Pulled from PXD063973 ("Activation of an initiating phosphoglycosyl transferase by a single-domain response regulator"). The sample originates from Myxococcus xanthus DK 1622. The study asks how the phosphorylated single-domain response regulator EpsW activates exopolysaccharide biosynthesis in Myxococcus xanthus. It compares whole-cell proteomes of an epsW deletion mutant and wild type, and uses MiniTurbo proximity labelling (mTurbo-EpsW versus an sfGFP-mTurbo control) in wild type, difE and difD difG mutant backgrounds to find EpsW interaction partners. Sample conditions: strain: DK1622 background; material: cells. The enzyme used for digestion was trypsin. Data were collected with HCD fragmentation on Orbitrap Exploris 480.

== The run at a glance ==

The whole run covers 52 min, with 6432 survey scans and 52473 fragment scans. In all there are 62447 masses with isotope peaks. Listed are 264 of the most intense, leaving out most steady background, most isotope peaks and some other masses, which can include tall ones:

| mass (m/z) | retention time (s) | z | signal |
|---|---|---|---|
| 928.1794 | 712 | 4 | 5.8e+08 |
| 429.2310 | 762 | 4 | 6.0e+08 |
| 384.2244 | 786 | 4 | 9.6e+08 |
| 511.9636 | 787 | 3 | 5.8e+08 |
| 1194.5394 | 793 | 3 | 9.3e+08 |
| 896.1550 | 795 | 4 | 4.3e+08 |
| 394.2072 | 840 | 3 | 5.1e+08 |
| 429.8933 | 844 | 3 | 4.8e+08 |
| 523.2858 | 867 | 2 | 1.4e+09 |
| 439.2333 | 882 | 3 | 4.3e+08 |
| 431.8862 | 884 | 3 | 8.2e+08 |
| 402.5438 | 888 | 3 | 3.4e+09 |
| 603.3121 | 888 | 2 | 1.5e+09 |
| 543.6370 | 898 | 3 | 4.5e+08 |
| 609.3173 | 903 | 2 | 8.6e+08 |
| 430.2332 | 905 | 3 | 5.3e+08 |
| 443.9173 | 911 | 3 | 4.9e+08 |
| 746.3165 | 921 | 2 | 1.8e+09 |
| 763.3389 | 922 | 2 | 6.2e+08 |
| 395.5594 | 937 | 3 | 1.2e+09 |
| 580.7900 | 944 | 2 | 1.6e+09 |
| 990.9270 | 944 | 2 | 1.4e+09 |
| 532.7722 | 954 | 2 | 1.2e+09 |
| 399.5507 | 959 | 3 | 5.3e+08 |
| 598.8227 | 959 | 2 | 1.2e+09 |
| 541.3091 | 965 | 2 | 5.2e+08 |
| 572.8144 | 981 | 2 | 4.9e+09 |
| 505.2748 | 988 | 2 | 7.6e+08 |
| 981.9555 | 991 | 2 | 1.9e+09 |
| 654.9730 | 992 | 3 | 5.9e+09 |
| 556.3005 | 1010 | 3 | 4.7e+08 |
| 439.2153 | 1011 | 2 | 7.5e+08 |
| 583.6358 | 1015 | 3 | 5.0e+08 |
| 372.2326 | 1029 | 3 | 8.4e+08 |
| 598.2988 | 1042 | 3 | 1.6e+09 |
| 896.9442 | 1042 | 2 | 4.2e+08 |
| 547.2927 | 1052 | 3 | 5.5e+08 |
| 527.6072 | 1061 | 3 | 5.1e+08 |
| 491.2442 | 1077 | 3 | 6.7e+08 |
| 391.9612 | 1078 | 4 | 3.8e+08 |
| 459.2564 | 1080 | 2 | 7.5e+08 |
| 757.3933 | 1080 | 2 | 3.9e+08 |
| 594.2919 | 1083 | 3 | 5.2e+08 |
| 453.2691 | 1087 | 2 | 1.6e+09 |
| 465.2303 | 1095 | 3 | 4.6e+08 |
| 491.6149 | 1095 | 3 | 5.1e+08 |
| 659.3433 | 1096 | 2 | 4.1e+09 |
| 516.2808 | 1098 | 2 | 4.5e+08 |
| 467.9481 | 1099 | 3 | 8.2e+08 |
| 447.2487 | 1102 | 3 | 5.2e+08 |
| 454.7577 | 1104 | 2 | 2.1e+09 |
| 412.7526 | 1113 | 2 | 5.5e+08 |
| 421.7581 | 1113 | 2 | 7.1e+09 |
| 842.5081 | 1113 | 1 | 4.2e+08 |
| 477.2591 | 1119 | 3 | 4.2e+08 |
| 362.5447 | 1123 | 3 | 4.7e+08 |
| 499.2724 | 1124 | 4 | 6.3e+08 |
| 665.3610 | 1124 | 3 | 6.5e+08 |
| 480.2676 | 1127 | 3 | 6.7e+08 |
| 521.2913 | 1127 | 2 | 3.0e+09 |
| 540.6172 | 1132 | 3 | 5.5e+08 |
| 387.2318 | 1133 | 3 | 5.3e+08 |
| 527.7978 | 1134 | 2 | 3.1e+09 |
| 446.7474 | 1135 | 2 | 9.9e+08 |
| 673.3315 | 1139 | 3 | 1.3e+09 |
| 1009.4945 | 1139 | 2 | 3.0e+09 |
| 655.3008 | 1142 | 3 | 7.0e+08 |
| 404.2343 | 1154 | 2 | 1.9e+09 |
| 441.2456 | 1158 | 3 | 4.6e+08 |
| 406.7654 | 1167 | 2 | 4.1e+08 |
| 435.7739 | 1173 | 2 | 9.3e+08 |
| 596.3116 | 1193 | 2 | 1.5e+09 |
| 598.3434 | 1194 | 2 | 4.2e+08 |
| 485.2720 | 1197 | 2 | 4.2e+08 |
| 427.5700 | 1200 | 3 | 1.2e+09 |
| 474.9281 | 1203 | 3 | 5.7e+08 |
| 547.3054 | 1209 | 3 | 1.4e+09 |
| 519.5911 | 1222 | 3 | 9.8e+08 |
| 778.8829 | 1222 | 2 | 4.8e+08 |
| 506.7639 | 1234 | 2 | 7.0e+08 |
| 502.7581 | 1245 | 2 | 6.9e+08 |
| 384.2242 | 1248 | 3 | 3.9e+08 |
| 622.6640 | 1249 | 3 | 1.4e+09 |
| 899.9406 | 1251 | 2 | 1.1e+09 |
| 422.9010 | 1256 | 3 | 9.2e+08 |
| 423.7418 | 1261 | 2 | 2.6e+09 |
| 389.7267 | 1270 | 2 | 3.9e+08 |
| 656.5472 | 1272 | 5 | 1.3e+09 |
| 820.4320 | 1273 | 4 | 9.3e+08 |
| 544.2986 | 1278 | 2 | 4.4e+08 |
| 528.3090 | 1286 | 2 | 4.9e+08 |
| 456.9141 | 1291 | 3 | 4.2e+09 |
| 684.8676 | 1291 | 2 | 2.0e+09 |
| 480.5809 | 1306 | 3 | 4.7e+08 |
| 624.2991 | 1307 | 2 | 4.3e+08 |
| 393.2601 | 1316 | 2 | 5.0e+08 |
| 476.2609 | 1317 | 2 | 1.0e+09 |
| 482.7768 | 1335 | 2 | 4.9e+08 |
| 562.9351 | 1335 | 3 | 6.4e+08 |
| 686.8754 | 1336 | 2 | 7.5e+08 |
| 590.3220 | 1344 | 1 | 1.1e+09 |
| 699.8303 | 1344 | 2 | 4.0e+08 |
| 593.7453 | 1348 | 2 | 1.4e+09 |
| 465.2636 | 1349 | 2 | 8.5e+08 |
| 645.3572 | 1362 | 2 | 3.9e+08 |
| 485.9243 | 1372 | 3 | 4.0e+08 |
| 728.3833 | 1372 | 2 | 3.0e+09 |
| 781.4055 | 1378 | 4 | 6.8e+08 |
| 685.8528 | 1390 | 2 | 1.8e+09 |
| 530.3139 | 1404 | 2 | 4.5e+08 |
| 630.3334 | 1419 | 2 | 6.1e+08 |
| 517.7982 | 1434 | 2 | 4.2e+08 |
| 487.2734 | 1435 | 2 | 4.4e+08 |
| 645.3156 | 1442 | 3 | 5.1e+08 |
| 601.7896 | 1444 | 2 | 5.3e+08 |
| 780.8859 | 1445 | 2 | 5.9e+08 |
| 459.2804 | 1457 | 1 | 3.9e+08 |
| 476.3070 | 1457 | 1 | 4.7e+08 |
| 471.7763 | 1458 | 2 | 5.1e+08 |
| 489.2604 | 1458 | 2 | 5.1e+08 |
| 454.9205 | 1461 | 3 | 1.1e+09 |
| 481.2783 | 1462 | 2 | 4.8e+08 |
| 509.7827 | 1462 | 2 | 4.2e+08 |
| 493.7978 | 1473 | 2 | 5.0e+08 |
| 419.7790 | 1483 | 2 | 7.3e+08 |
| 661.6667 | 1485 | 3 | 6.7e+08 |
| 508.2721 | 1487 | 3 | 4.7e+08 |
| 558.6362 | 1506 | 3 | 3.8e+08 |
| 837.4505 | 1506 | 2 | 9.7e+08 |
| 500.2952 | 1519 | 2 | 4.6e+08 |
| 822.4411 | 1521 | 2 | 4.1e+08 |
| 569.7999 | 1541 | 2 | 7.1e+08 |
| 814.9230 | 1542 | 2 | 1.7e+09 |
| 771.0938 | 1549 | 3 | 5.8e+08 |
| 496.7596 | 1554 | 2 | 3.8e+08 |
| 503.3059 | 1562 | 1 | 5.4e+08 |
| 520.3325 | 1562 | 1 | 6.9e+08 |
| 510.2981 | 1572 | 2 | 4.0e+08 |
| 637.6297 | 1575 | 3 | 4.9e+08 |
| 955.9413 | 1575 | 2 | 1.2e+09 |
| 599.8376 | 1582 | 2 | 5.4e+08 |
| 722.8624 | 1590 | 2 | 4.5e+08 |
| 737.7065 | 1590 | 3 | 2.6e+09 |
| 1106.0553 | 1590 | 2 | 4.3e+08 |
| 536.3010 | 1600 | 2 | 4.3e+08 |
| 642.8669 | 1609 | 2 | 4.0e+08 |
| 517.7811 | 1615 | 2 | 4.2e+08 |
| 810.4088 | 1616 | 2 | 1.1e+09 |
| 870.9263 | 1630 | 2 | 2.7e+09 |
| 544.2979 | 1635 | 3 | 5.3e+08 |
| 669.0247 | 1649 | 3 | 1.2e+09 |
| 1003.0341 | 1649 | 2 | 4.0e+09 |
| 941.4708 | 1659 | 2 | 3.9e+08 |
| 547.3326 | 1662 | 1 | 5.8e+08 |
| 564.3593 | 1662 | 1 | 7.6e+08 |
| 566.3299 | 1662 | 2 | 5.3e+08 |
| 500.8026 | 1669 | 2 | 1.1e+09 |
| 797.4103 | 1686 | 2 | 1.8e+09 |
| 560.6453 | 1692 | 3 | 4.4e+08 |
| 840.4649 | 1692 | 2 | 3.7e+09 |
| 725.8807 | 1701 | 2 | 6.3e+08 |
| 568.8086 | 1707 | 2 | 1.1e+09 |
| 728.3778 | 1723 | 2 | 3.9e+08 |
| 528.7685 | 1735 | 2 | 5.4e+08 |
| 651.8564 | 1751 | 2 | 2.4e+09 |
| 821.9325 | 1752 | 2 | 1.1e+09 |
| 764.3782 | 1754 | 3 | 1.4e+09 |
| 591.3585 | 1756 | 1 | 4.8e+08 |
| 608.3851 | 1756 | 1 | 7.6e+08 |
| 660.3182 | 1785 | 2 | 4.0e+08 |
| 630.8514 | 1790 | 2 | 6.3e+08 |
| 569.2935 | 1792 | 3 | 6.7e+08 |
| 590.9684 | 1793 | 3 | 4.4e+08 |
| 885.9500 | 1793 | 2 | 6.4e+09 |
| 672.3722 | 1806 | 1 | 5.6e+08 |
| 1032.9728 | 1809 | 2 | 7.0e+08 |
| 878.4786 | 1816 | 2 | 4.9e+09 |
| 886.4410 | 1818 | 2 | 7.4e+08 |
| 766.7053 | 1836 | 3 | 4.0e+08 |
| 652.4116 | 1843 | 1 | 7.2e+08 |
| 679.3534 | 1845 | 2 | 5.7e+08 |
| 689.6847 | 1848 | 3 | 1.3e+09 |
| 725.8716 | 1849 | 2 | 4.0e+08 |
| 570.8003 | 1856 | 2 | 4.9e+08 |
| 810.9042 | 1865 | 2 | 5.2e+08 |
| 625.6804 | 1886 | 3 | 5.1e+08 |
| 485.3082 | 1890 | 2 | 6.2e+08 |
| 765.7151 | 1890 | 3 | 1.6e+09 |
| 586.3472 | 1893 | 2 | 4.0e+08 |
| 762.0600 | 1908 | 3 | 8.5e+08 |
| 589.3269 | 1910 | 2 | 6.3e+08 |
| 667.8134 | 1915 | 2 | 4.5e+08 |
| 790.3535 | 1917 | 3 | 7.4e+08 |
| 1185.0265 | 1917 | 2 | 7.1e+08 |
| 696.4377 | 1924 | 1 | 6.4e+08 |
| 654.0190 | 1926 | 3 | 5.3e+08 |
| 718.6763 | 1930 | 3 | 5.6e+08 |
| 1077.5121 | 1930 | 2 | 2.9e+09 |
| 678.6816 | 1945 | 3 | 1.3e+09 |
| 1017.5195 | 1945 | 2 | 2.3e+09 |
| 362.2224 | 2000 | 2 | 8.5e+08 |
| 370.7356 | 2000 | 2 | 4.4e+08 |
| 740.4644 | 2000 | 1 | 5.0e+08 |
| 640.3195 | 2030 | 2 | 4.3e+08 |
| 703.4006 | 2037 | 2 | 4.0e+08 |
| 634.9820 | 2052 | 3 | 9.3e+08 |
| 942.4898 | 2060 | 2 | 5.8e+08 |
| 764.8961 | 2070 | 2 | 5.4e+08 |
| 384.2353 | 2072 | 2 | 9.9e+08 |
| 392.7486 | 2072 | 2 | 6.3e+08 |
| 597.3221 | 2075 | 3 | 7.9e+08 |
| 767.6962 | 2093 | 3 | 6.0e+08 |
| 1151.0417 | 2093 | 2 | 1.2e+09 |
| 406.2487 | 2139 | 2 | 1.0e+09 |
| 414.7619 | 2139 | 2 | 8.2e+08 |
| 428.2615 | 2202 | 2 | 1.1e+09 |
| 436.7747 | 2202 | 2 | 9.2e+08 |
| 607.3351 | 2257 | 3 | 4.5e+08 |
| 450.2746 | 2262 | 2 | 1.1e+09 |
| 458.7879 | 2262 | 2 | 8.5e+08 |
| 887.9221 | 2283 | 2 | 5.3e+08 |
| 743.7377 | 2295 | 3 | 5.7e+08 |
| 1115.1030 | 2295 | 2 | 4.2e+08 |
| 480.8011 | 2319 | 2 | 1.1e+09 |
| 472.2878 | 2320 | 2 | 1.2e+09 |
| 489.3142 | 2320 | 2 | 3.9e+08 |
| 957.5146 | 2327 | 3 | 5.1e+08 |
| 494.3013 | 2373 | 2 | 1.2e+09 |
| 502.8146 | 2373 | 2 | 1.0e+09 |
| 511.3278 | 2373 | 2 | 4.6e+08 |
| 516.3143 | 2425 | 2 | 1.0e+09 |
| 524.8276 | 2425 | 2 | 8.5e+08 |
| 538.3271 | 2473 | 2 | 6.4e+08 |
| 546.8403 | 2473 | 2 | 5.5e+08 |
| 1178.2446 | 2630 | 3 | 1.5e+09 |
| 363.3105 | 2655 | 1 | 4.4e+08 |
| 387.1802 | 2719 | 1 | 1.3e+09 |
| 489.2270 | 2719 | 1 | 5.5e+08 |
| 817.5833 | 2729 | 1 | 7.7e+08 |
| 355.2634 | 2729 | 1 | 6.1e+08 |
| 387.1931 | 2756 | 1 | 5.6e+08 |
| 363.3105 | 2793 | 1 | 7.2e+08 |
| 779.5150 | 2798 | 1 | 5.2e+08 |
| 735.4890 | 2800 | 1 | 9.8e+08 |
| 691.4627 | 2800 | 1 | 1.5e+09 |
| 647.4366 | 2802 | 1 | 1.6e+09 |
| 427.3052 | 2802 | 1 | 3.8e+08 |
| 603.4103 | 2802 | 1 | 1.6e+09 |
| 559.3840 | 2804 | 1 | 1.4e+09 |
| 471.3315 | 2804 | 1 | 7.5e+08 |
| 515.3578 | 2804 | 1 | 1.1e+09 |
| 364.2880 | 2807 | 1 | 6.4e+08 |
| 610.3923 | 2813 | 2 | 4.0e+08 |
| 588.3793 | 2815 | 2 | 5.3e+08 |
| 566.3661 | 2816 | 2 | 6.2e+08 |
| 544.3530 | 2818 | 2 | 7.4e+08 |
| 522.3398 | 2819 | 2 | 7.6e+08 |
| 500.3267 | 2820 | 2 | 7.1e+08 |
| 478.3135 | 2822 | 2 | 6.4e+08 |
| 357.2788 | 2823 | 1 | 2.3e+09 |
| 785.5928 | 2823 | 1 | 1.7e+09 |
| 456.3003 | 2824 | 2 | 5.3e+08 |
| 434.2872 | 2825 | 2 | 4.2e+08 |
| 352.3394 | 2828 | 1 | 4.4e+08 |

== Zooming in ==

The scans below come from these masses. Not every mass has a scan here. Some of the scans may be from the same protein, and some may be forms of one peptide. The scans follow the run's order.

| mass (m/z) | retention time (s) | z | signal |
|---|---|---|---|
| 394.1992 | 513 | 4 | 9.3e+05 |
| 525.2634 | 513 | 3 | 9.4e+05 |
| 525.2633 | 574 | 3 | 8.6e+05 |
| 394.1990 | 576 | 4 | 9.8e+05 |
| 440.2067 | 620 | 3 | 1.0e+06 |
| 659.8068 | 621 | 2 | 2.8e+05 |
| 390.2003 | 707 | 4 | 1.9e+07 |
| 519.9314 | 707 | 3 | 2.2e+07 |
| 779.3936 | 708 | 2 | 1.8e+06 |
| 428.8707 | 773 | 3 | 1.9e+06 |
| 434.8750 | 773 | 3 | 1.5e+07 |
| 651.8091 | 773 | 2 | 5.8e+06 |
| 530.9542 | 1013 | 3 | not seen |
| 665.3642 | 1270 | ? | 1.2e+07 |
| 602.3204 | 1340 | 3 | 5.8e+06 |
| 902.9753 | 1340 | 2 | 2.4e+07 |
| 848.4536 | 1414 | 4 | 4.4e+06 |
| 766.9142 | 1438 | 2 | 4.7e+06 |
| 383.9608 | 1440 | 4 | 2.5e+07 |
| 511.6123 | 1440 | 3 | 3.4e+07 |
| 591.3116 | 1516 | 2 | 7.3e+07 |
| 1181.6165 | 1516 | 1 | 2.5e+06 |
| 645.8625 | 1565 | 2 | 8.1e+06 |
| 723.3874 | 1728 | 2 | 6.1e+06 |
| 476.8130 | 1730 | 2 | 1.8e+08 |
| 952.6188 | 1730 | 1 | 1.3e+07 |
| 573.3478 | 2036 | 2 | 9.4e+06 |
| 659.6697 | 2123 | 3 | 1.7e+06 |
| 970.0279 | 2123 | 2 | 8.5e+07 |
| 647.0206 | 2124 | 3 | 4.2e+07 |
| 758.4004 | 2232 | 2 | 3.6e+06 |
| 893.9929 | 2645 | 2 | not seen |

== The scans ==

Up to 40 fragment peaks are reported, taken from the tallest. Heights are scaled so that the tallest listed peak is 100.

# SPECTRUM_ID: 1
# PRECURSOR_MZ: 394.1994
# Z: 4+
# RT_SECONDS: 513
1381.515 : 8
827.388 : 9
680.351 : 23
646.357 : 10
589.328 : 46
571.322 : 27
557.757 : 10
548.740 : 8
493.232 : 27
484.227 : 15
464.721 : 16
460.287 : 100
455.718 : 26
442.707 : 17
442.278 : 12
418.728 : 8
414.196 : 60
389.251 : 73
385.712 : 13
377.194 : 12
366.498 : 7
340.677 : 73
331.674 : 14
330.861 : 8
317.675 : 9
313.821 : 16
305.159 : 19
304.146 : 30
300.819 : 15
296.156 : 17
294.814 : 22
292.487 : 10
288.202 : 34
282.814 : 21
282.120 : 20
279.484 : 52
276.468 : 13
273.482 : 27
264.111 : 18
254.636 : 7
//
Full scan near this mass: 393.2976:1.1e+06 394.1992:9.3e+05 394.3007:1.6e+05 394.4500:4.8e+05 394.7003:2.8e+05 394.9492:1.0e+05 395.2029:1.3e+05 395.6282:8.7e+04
Fragment assignments: y4 (460.29) | b6^2 (340.68) | y3 (389.25) | b7^2 (414.20) | y5 (589.33) | y2 (288.20) | y5-H2O (571.32) | b9^2 (493.23) | b8-H2O^2 (455.72) | b6 (680.35) | b5^2 (305.16) | b5-H2O^2 (296.16) | b8^2 (464.72) | b9-H2O^2 (484.23) | b6-H2O^2 (331.67) | b7^3 (276.47) | y4-H2O (442.28) | y6 (646.36) | b10^2 (557.76) | b7 (827.39) | b10-H2O^2 (548.74) | b4^2 (254.64)
Candidate sequences:
* VRHDTAM[Oxidation]TGEATLR (99%)

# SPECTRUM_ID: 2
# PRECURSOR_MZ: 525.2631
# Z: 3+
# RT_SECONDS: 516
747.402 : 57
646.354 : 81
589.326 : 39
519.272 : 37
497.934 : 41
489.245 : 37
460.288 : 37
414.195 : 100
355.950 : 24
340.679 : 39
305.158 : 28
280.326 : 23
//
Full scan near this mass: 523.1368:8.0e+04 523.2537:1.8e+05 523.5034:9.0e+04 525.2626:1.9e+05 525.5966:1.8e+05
Same neutral mass as scan 1, in a different charge state and at about the same time. Shared peaks include scan 1's b5^2, b6^2, b7^2, y4, y5 and y6.
Fragment assignments: b7^2 (414.20) | y6 (646.35) | y7 (747.40) | b6^2 (340.68) | y5 (589.33) | y4 (460.29) | b5^2 (305.16)
Candidate sequences:
* VRHDTAM[Oxidation]TGEATLR (90%)

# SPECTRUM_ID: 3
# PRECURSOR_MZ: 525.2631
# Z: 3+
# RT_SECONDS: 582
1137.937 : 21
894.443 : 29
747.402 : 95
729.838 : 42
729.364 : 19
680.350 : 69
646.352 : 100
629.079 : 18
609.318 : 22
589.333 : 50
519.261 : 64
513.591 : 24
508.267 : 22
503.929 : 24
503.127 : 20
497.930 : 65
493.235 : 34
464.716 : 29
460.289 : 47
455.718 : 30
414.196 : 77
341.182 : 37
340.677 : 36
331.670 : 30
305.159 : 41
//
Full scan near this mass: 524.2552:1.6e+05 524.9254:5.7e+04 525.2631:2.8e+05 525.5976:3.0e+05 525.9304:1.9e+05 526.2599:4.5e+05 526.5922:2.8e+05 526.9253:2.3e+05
Same precursor as scan 2. Shared peaks include scan 2's b5^2, b6^2, b7^2, y4, y5, y6 and y7.
Fragment assignments: y6 (646.35) | y7 (747.40) | b7^2 (414.20) | b6 (680.35) | precursor-H2O^3 (519.26) | y5 (589.33) | y4 (460.29) | b5^2 (305.16) | b6^2 (340.68) | b9^2 (493.24) | b6-H2O^2 (331.67) | b8-H2O^2 (455.72) | b8^2 (464.72) | y8 (894.44) | precursor-CH4SO^3 (503.93) | b4 (508.27) | b5 (609.32)
Candidate sequences:
* VRHDTAM[Oxidation]TGEATLR (99%)

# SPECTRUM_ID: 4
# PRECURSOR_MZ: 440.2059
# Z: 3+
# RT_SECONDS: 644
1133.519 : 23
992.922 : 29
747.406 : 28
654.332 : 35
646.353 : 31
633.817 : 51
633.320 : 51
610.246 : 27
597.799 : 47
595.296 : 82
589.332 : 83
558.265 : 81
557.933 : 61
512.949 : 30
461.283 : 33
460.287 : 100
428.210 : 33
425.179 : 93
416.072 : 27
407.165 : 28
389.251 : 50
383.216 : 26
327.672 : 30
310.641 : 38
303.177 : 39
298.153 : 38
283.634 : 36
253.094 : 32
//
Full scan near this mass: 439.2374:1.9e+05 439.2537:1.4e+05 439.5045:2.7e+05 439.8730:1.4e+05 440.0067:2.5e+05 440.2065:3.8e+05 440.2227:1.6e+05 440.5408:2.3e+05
Relative to scan 2, this peptide measures about 255.17 Da lighter. Recurring here: scan 2's y4, y5, y6 and y7.
Fragment assignments: y4 (460.29) | b4 (425.18) | y5 (589.33) | y3 (389.25) | b2 (253.09) | y6 (646.35) | y7 (747.41) | b4-H2O (407.17)
Candidate sequences:
* HDTAM[Oxidation]TGEATLR (99%)

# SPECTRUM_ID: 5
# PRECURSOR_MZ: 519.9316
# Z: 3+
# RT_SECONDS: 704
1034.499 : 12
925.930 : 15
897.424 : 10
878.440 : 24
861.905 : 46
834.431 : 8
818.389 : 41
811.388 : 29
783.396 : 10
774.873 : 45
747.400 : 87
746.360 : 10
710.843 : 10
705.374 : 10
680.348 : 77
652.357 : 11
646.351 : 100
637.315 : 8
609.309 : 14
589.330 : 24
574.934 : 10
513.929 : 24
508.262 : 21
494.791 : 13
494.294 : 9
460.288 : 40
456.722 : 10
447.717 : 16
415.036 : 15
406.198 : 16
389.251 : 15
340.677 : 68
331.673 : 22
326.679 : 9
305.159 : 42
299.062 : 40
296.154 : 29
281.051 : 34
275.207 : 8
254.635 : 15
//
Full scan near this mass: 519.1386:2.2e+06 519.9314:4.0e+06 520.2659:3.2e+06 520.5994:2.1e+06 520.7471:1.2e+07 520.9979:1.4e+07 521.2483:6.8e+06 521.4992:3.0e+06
Relative to scan 2, the neutral mass is about 15.99 Da lighter. The peaks in common include that scan's b5^2, b6^2, y4, y5, y6 and y7. Moved by the same mass, divided by the ion's charge: that scan's b7^2 to 406.20.
Fragment assignments: y6 (646.35) | y7 (747.40) | b6 (680.35) | b6^2 (340.68) | b5^2 (305.16) | y4 (460.29) | b5-H2O^2 (296.15) | b7 (811.39) | y5 (589.33) | y8 (878.44) | precursor-H2O^3 (513.93) | b6-H2O^2 (331.67) | b4 (508.26) | b7^2 (406.20) | b8-H2O^2 (447.72) | b4^2 (254.64) | y3 (389.25) | b5 (609.31) | a6 (652.36) | a7 (783.40) | b8^2 (456.72)
Candidate sequences:
* VRHDTAMTGEATLR (99%)

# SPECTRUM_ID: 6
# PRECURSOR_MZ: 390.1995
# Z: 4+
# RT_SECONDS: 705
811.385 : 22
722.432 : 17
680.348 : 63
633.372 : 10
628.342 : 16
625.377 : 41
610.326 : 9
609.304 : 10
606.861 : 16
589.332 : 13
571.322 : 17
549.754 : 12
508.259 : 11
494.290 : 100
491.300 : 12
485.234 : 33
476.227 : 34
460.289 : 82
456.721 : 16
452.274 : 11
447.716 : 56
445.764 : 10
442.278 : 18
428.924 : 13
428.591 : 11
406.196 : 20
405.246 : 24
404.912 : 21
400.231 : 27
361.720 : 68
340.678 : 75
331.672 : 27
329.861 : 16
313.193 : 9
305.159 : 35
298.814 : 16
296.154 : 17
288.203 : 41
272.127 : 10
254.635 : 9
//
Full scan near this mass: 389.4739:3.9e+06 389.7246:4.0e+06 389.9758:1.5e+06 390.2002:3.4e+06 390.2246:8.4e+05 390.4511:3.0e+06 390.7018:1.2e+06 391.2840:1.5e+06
Same neutral mass as scan 5, at another charge and at about the same time. Shared peaks include that scan's b5^2, b6, b6^2, b7, b7^2, b8^2, y4 and y5.
Fragment assignments: y4 (460.29) | b6^2 (340.68) | b6 (680.35) | b8-H2O^2 (447.72) | y2 (288.20) | b5^2 (305.16) | b9-H2O^2 (476.23) | b9^2 (485.23) | b6-H2O^2 (331.67) | b7 (811.39) | b7^2 (406.20) | y4-H2O (442.28) | b5-H2O^2 (296.15) | y5-H2O (571.32) | b8^2 (456.72) | y6-H2O (628.34) | y5 (589.33) | b10^2 (549.75) | b4 (508.26) | b5 (609.30) | b4^2 (254.64)
Candidate sequences:
* VRHDTAMTGEATLR (99%)

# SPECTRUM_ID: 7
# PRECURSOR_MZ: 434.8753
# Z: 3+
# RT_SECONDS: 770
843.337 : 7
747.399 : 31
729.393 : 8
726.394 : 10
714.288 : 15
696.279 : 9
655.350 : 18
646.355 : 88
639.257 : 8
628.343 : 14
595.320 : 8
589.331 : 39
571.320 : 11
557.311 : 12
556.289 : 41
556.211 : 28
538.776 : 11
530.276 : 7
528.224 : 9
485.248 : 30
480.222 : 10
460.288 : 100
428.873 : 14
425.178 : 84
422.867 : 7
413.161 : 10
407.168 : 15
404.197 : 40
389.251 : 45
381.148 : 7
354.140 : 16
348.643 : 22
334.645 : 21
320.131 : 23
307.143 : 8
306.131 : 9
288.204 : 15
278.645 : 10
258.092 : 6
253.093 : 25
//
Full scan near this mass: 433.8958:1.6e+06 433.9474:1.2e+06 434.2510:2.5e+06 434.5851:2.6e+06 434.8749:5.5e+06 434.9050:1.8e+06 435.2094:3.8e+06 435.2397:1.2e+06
Relative to scan 4, this peptide measures about 15.99 Da lighter. Recurring here: that scan's b2, b4, y3, y4, y5, y6 and y7.
Fragment assignments: y4 (460.29) | y6 (646.36) | b4 (425.18) | y3 (389.25) | y5 (589.33) | y7 (747.40) | b2 (253.09) | b6-H2O^2 (320.13) | b7-H2O^2 (348.64) | b3 (354.14) | b4-H2O (407.17) | y2 (288.20) | b7 (714.29) | y6-H2O (628.34) | precursor-H2O^3 (428.87) | y5-H2O (571.32) | b8-H2O^2 (413.16) | b7-H2O (696.28) | b6-H2O (639.26) | y7-H2O (729.39) | b8 (843.34)
Candidate sequences:
* HDTAMTGEATLR (99%)

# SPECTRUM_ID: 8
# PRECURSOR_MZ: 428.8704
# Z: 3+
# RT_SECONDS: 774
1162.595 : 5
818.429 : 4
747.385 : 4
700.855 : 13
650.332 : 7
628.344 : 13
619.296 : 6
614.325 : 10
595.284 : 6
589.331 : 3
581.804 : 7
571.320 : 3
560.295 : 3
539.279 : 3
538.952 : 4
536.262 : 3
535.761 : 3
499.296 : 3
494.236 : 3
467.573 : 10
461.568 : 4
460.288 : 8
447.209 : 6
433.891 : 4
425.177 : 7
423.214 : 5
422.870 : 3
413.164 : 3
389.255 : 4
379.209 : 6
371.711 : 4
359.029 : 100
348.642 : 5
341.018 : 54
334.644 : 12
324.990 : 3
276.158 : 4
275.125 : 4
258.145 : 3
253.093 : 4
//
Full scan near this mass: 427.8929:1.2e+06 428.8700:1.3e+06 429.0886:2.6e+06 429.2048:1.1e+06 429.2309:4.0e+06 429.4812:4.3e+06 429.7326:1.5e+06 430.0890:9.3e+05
Fragment assignments: -
Candidate sequences: no reliable match

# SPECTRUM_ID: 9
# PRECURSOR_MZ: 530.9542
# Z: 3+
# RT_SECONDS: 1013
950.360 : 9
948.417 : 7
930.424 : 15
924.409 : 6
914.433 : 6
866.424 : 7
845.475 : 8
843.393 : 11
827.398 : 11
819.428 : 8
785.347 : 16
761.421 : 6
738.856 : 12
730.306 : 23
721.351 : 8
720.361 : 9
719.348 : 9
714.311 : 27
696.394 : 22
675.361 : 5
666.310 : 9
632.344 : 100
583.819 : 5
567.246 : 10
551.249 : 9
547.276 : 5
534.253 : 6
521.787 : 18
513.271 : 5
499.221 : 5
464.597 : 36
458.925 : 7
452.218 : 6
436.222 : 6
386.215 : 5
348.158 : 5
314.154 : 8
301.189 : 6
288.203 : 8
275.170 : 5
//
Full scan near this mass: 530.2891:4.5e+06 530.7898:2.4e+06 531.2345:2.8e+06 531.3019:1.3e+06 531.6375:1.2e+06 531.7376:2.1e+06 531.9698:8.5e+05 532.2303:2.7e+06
Fragment assignments: -
Candidate sequences:
* EAPLPKPAESAPEVR (50%)
* YVVTLAPATQVDASR (10%)
* PTGAM[Oxidation]PPVGGRAPIPR with an M+1 precursor (10%)
* something unlisted (30%)
More than one sequence is compatible with the scan.
Likely interfering peptide: M[Oxidation]SIYDASMK [z=2] - b3 (348.16) | y4 (436.22) | y5 (551.25) | y6 (714.31) | y7 (827.40) | y8 (914.43)

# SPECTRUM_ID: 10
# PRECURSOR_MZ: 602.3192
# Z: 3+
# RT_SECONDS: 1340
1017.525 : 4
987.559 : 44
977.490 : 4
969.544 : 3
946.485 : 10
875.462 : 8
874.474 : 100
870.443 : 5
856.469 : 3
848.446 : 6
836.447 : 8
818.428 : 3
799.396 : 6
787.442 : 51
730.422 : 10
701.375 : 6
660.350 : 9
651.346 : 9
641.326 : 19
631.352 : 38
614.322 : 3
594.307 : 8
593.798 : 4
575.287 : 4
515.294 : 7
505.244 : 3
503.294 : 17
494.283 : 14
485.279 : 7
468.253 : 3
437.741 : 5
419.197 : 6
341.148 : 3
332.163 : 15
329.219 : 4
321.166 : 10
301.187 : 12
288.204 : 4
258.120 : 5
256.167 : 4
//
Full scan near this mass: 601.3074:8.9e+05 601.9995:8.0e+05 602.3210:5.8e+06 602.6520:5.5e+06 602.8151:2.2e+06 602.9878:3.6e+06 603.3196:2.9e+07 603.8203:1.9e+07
Fragment assignments: y7 (641.33) | y3 (301.19) | y7^2 (321.17) | y15^2 (660.35) | y15-H2O^2 (651.35) | b9 (836.45) | y9 (799.40) | y10 (870.44) | b3 (256.17) | y12-NH3^2 (505.24) | b5-H2O (468.25)
Candidate sequences:
* AALETPPVGVAGTPGGEPGK (90%)

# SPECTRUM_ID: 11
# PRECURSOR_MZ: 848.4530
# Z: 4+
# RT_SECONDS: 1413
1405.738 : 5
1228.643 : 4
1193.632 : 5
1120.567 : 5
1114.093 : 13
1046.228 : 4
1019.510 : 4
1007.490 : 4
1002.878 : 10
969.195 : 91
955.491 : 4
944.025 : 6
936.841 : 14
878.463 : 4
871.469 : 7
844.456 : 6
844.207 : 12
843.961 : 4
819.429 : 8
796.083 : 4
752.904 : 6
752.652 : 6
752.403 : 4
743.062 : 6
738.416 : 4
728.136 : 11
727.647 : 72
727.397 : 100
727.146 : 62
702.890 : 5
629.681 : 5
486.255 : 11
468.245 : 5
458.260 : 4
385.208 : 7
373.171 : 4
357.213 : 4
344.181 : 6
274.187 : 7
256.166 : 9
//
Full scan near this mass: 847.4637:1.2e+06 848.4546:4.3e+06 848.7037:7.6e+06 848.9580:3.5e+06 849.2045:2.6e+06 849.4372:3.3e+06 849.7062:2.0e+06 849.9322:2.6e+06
Fragment assignments: y30^3 (969.20) | y29^3 (936.84) | y22^2 (1114.09) | precursor-NH3^4 (844.21) | b5 (486.26) | y31^3 (1002.88) | b3 (256.17) | y25^3 (819.43) | b4 (385.21) | y2 (274.19) | y27^3 (871.47) | LET internal (344.18) | y22^3 (743.06) | precursor-NH3^4 M+1 (844.46) | y18^2 (944.03) | b5-H2O (468.25) | y13^2 (702.89) | y18^3 (629.68) | y9 (955.49) | y25^2 (1228.64) | y14^2 (738.42) | a5 (458.26) | precursor-H2O^4 (843.96) | a4 (357.21)
Candidate sequences:
* AALETPPVGVAGTPGGEPGKEAPLPK[Methyl]PAESAPEVR (35%)
* something unlisted (65%)

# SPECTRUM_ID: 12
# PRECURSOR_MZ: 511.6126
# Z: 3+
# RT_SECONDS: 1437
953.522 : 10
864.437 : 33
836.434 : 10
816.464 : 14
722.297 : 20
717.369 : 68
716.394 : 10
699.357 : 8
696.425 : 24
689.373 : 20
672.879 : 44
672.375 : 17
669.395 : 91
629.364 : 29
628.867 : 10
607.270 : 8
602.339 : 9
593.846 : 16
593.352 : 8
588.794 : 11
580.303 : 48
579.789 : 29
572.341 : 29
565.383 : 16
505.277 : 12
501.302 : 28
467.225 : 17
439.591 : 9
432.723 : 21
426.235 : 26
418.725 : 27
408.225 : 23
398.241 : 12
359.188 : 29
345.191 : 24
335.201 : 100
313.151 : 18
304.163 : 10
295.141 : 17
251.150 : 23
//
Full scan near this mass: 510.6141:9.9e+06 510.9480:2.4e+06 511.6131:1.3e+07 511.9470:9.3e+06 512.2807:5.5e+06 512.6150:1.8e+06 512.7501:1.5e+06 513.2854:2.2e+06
Fragment assignments: y7^2 (335.20) | y7 (669.40) | b6 (717.37) | b7 (864.44) | y6 (572.34) | b6^2 (359.19) | b11-H2O^2 (579.79) | y5 (501.30) | PAGSI internal (426.24) | LH internal (251.15) | b7^2 (432.72) | a6 (689.37) | PAGS internal (313.15) | b4 (467.23) | y8 (816.46) | b11^2 (588.79) | y9 (953.52) | y13^2 (716.39) | y12^3 (439.59) | y11^2 (602.34) | b6-H2O (699.36)
Candidate sequences:
* TDLHLHFPAGSIPK (99%)

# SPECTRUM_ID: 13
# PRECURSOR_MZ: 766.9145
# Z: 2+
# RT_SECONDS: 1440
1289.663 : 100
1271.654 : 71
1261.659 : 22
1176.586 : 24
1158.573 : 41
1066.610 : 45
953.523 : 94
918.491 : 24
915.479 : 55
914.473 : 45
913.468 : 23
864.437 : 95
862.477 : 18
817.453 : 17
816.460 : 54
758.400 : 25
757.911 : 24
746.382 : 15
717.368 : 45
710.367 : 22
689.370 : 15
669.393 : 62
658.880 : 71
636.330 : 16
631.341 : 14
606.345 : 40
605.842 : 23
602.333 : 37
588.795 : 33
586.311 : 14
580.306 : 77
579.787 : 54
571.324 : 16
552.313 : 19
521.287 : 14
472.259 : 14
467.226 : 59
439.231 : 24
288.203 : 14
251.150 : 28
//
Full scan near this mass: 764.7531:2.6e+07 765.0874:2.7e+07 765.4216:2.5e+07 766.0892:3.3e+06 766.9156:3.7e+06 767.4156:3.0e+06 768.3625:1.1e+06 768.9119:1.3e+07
The same neutral mass as scan 12, in a different charge state and at about the same time. Shared peaks include that scan's b4, b6, b7, b11^2, y7, y8, y9 and y11^2.
Fragment assignments: b12 (1289.66) | b7 (864.44) | y9 (953.52) | b5 (580.31) | y12^2 (658.88) | b12-H2O (1271.65) | y7 (669.39) | b4 (467.23) | b11-H2O^2 (579.79) | y8 (816.46) | y10 (1066.61) | b6 (717.37) | b11-H2O (1158.57) | y11^2 (602.33) | b11^2 (588.80) | LH internal (251.15) | precursor-NH3^2 (758.40) | a4 (439.23) | precursor-H2O^2 (757.91) | b11 (1176.59) | a5 (552.31) | b12-H2O^2 (636.33) | a6 (689.37)
Candidate sequences:
* TDLHLHFPAGSIPK (99%)

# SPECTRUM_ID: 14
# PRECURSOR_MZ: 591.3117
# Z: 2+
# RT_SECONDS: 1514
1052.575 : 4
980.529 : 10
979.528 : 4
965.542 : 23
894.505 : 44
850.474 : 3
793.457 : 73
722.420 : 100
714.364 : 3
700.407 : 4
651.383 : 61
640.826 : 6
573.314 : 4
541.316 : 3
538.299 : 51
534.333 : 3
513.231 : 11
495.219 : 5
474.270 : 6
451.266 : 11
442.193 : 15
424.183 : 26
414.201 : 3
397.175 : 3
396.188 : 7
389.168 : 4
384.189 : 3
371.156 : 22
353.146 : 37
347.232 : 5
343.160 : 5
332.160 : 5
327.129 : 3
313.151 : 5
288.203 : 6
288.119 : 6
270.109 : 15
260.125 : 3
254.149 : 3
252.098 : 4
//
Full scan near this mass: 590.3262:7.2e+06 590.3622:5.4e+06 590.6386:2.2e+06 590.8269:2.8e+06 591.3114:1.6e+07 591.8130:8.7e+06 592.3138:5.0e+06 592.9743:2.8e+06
Fragment assignments: y6 (722.42) | y7 (793.46) | y5 (651.38) | y4 (538.30) | y8 (894.51) | y9 (965.54) | b4-H2O (371.16) | b5-H2O (442.19) | b3-H2O (270.11) | y3 (451.27) | b6-H2O (513.23) | y9-H2O^2 (474.27) | y2 (288.20) | b3 (288.12) | y10 (1052.58) | b4 (389.17) | a3 (260.13)
Candidate sequences:
* ESATAALSYLR (99%)

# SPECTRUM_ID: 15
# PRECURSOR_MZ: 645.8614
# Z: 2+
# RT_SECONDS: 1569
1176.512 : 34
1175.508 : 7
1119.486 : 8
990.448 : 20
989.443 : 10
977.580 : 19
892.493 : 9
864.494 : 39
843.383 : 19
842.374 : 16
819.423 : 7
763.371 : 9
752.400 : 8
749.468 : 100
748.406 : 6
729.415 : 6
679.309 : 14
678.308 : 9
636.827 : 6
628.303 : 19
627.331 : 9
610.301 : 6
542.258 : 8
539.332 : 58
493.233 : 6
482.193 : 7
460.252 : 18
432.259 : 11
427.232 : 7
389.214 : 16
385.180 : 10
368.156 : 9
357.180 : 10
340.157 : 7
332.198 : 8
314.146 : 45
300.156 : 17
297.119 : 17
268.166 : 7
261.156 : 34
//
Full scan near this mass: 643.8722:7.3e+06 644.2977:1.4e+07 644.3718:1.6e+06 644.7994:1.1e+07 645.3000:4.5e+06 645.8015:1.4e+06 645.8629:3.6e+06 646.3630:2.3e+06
Fragment assignments: y7 (749.47) | y5 (539.33) | b3 (314.15) | y8 (864.49) | y9 (977.58) | b3-NH3 (297.12) | QLD internal (357.18) | b7 (752.40) | b5 (542.26) | IPG internal (268.17) | b4 (427.23)
Candidate sequences:
* ANQLDPIPGPLR (85%)
* something unlisted (15%)

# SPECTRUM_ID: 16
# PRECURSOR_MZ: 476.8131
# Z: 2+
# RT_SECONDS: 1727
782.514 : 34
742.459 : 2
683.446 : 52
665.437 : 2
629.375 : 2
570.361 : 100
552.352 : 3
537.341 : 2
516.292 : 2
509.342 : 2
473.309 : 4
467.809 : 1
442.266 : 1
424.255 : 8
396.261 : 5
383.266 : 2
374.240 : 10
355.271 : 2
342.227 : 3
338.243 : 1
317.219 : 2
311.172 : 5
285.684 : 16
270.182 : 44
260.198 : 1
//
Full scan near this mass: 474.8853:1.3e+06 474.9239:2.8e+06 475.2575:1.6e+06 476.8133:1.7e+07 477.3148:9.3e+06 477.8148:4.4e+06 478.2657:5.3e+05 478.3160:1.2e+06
Fragment assignments: y6 (570.36) | y7 (683.45) | b3 (270.18) | y8 (782.51) | y6^2 (285.68) | y4 (374.24) | PVGGI internal (424.26) | PVGG internal (311.17) | y5 (473.31) | y7^2 (342.23) | y3 (317.22) | a4 (355.27) | b4 (383.27) | precursor-H2O^2 (467.81) | y2 (260.20)
Candidate sequences:
* GLVLPVGGIK (99%)

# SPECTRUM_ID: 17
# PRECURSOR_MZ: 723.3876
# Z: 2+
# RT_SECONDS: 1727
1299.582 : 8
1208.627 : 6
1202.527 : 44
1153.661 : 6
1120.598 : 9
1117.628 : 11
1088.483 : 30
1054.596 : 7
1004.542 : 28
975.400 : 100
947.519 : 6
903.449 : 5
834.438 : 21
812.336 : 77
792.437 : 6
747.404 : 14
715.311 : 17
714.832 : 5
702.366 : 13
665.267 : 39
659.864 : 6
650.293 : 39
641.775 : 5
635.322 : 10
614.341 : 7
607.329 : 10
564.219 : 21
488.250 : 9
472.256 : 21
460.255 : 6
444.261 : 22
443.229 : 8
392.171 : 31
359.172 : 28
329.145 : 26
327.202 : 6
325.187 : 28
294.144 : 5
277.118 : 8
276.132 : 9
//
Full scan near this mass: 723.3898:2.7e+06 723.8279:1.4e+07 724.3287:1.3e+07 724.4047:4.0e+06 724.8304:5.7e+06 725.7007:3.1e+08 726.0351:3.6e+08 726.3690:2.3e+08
Fragment assignments: y9 (1004.54) | b3 (329.15) | y7 (834.44) | y6 (747.40) | y10 (1117.63) | y11-H2O^2 (614.34) | y8 (947.52)
Candidate sequences:
* AEQLGISPNFLEK (90%)
Likely interfering peptide: FPNLYFTGDGC[Carbamidomethyl]R [z=2] - b3 (359.17) | y3 (392.17) | b4 (472.26) | y5 (564.22) | b5 (635.32) | y6 (665.27) | y7 (812.34) | y8 (975.40) | y9 (1088.48) | y10 (1202.53) | y11 (1299.58)

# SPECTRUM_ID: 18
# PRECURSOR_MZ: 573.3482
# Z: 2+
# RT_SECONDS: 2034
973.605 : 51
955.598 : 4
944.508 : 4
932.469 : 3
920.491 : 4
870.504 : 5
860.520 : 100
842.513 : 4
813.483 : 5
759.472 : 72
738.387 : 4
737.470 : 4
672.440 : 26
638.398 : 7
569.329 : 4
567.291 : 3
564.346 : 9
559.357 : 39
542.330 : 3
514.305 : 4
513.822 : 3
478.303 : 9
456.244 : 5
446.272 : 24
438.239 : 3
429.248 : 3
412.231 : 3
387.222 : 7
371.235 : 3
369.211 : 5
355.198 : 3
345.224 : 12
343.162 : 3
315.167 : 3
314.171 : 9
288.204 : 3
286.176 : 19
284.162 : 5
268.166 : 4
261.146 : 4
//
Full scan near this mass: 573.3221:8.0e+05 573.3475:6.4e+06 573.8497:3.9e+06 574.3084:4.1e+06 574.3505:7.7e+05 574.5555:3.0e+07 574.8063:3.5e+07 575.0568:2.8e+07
Fragment assignments: y8 (860.52) | y7 (759.47) | y9 (973.61) | y5 (559.36) | y6 (672.44) | y4 (446.27) | b3 (286.18) | y3 (345.22) | y9-H2O^2 (478.30) | precursor-H2O^2 (564.35) | b4 (387.22) | b5-H2O (456.24) | b4-H2O (369.21) | y8-H2O (842.51) | b6-H2O (569.33) | y9-H2O (955.60) | b3-H2O (268.17) | y4-NH3 (429.25) | y7-H2O^2 (371.24) | y10-H2O^2 (513.82) | y5-NH3 (542.33) | y2 (288.20)
Candidate sequences:
* TALTSLLTGIR (99%)

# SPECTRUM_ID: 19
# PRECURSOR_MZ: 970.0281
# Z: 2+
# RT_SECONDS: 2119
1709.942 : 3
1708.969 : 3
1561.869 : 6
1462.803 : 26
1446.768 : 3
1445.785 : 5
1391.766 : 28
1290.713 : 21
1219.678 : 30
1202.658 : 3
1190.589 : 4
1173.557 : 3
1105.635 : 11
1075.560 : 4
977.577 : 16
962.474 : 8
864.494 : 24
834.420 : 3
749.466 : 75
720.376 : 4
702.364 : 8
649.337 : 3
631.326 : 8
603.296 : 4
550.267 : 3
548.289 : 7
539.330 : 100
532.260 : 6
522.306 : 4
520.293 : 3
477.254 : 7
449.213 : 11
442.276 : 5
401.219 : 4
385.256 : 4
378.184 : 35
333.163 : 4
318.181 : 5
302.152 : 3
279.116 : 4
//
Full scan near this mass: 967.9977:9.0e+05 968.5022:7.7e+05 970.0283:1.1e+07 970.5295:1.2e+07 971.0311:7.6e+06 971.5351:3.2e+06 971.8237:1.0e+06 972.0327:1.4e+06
Relative to scan 15, the neutral mass is about 648.33 Da heavier. Shared peaks include scan 15's y5, y7, y8 and y9. Moved by the same mass: scan 15's b3 to 962.47 (b9 here), b4 to 1075.56 (b10 here), b5 to 1190.59 (b11 here).
Fragment assignments: y5 (539.33) | y7 (749.47) | b3 (378.18) | y11 (1219.68) | y13 (1391.77) | y14 (1462.80) | y8 (864.49) | y12 (1290.71) | y9 (977.58) | y10 (1105.64) | b7-H2O (702.36) | b9 (962.47) | b6-H2O (631.33) | b4 (477.25) | b5 (548.29) | y15 (1561.87) | y4 (442.28) | y14-NH3 (1445.79) | FVA internal (318.18) | y5-NH3 (522.31) | MF internal (279.12) | b11 (1190.59) | b10 (1075.56) | b7 (720.38) | y3 (385.26) | b6 (649.34) | y11-NH3 (1202.66) | b11-NH3 (1173.56) | b8 (834.42) | a5 (520.29)
Candidate sequences:
* VMFVATANQLDPIPGPLR (99%)

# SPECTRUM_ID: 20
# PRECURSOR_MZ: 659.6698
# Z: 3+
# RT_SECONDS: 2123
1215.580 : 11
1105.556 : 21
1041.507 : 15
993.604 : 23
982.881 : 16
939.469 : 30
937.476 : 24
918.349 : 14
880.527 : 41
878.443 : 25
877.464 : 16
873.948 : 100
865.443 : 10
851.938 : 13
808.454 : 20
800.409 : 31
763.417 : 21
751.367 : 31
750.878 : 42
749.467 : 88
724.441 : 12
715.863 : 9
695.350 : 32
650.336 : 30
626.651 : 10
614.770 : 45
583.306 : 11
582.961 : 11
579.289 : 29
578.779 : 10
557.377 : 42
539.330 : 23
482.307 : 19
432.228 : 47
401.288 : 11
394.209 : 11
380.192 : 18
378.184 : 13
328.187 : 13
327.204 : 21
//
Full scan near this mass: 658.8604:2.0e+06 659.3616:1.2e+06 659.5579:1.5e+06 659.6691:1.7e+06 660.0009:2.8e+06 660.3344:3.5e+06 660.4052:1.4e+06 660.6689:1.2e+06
Fragment assignments: y16^2 (873.95) | y7 (749.47) | y14^2 (750.88) | y15^2 (800.41) | y17^2 (939.47) | y5 (539.33) | b3 (378.18) | y17^3 (626.65)
Candidate sequences:
* VMFVATANQLDPIPGPLR, carrying a calcium ion in place of two protons (+37.947 Da) at an undetermined site (40%)
* something unlisted (60%)

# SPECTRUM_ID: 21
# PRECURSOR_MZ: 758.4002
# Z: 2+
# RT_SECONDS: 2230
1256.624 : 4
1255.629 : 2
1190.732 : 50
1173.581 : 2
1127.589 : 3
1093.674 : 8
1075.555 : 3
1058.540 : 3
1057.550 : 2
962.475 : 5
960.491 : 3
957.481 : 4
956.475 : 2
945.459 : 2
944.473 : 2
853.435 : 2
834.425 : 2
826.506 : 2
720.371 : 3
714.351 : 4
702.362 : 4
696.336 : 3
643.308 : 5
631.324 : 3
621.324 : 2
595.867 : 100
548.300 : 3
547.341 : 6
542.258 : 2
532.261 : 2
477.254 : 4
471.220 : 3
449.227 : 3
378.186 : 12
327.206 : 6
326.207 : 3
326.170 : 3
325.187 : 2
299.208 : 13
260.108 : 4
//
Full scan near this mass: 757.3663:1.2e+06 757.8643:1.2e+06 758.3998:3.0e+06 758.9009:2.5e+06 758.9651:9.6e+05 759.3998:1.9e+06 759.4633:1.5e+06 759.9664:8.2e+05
Relative to scan 19, this peptide measures about 423.26 Da lighter. The peaks in common include that scan's b3, b4, b5, b7, b8, b9 and b10. Shifted by that mass: that scan's y7 to 326.21 (y3 here).
Fragment assignments: b3 (378.19) | b9 (962.48) | b7-H2O (702.36) | b4 (477.25) | b5 (548.30) | b6-H2O (631.32) | b10-NH3 (1058.54) | b10 (1075.56) | b7 (720.37) | y3 (326.21) | b11-NH3 (1173.58) | b8 (834.43) | b9-NH3 (945.46) | b9-H2O (944.47) | b10-H2O (1057.55)
Candidate sequences:
* VMFVATANQLDPIP (99%)

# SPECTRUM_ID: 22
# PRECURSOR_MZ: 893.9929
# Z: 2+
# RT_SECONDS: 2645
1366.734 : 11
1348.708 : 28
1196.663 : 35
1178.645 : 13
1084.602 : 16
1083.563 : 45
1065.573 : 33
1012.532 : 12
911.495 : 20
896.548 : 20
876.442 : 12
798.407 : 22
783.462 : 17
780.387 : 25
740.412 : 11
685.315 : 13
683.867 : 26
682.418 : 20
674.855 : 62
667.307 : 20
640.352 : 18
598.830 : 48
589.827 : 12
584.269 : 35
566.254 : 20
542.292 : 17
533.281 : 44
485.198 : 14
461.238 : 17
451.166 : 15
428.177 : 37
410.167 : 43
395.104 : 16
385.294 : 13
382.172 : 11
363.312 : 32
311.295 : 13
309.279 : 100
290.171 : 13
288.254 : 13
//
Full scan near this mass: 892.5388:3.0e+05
Fragment assignments: b12 (1083.56) | b5-H2O (410.17) | b5 (428.18) | b13 (1196.66) | b7 (584.27) | b12-H2O (1065.57) | b9-H2O (780.39) | b9 (798.41) | b7-H2O (566.25) | b8-H2O (667.31) | b10 (911.50) | b6 (485.20) | y3 (290.17) | b8 (685.32) | b13-H2O (1178.65) | b11 (1012.53) | b15-H2O (1366.73)
Candidate sequences:
* DGPSAGVTILTALTSLLTG (99%)

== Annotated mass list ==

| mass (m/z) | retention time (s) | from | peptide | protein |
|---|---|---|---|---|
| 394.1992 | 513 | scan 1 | VRHDTAM[Oxidation]TGEATLR | lon2 |
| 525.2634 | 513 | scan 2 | VRHDTAM[Oxidation]TGEATLR | lon2 |
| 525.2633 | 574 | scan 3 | VRHDTAM[Oxidation]TGEATLR | lon2 |
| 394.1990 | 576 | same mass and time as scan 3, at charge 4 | VRHDTAM[Oxidation]TGEATLR | lon2 |
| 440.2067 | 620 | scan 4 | HDTAM[Oxidation]TGEATLR | lon2 |
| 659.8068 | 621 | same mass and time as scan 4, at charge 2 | HDTAM[Oxidation]TGEATLR | lon2 |
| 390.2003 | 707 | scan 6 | VRHDTAMTGEATLR | lon2 |
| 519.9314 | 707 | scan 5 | VRHDTAMTGEATLR | lon2 |
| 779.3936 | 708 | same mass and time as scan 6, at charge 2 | VRHDTAMTGEATLR | lon2 |
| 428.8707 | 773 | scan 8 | no label | - |
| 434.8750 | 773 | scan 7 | HDTAMTGEATLR | lon2 |
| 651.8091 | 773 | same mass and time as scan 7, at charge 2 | HDTAMTGEATLR | lon2 |
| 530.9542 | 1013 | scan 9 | EAPLPKPAESAPEVR (uncertain) | lon2, if the peptide is right |
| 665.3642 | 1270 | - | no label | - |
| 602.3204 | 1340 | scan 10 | AALETPPVGVAGTPGGEPGK | lon2 |
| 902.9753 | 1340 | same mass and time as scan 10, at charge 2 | AALETPPVGVAGTPGGEPGK | lon2 |
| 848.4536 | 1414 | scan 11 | AALETPPVGVAGTPGGEPGKEAPLPK[Methyl]PAESAPEVR (only a guess) | lon2, if the peptide is right |
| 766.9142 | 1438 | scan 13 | TDLHLHFPAGSIPK | lon2 |
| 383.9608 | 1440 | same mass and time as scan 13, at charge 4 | TDLHLHFPAGSIPK | lon2 |
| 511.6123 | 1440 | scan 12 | TDLHLHFPAGSIPK | lon2 |
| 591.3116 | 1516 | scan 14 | ESATAALSYLR | lon2 |
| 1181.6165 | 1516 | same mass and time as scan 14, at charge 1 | ESATAALSYLR | lon2 |
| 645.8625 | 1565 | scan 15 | ANQLDPIPGPLR | lon2 |
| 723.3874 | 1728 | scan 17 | AEQLGISPNFLEK | lon2 |
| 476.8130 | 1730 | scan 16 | GLVLPVGGIK | lon2 |
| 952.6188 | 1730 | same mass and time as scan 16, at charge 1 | GLVLPVGGIK | lon2 |
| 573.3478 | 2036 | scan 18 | TALTSLLTGIR | lon2 |
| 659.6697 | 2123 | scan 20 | VMFVATANQLDPIPGPLR + a calcium ion in place of two protons (+37.947 Da) (site open) (only a guess) | lon2, if the peptide is right |
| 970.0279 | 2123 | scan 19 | VMFVATANQLDPIPGPLR | lon2 |
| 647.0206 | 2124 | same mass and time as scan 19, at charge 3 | VMFVATANQLDPIPGPLR | lon2 |
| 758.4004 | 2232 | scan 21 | VMFVATANQLDPIP | lon2 |
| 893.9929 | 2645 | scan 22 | DGPSAGVTILTALTSLLTG | lon2 |

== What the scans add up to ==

- Scans 1, 2, 3, 4, 5, 6, 7, 10, 12, 13, 14, 15, 16, 17, 18, 19, 21 and 22: 12 peptides of Lon protease 2 (lon2, P36774). These scans cover residues 489-506, 659-669, 672-743 and 792-811 of its 827 residues. Scans 9, 11 and 20 may belong here too.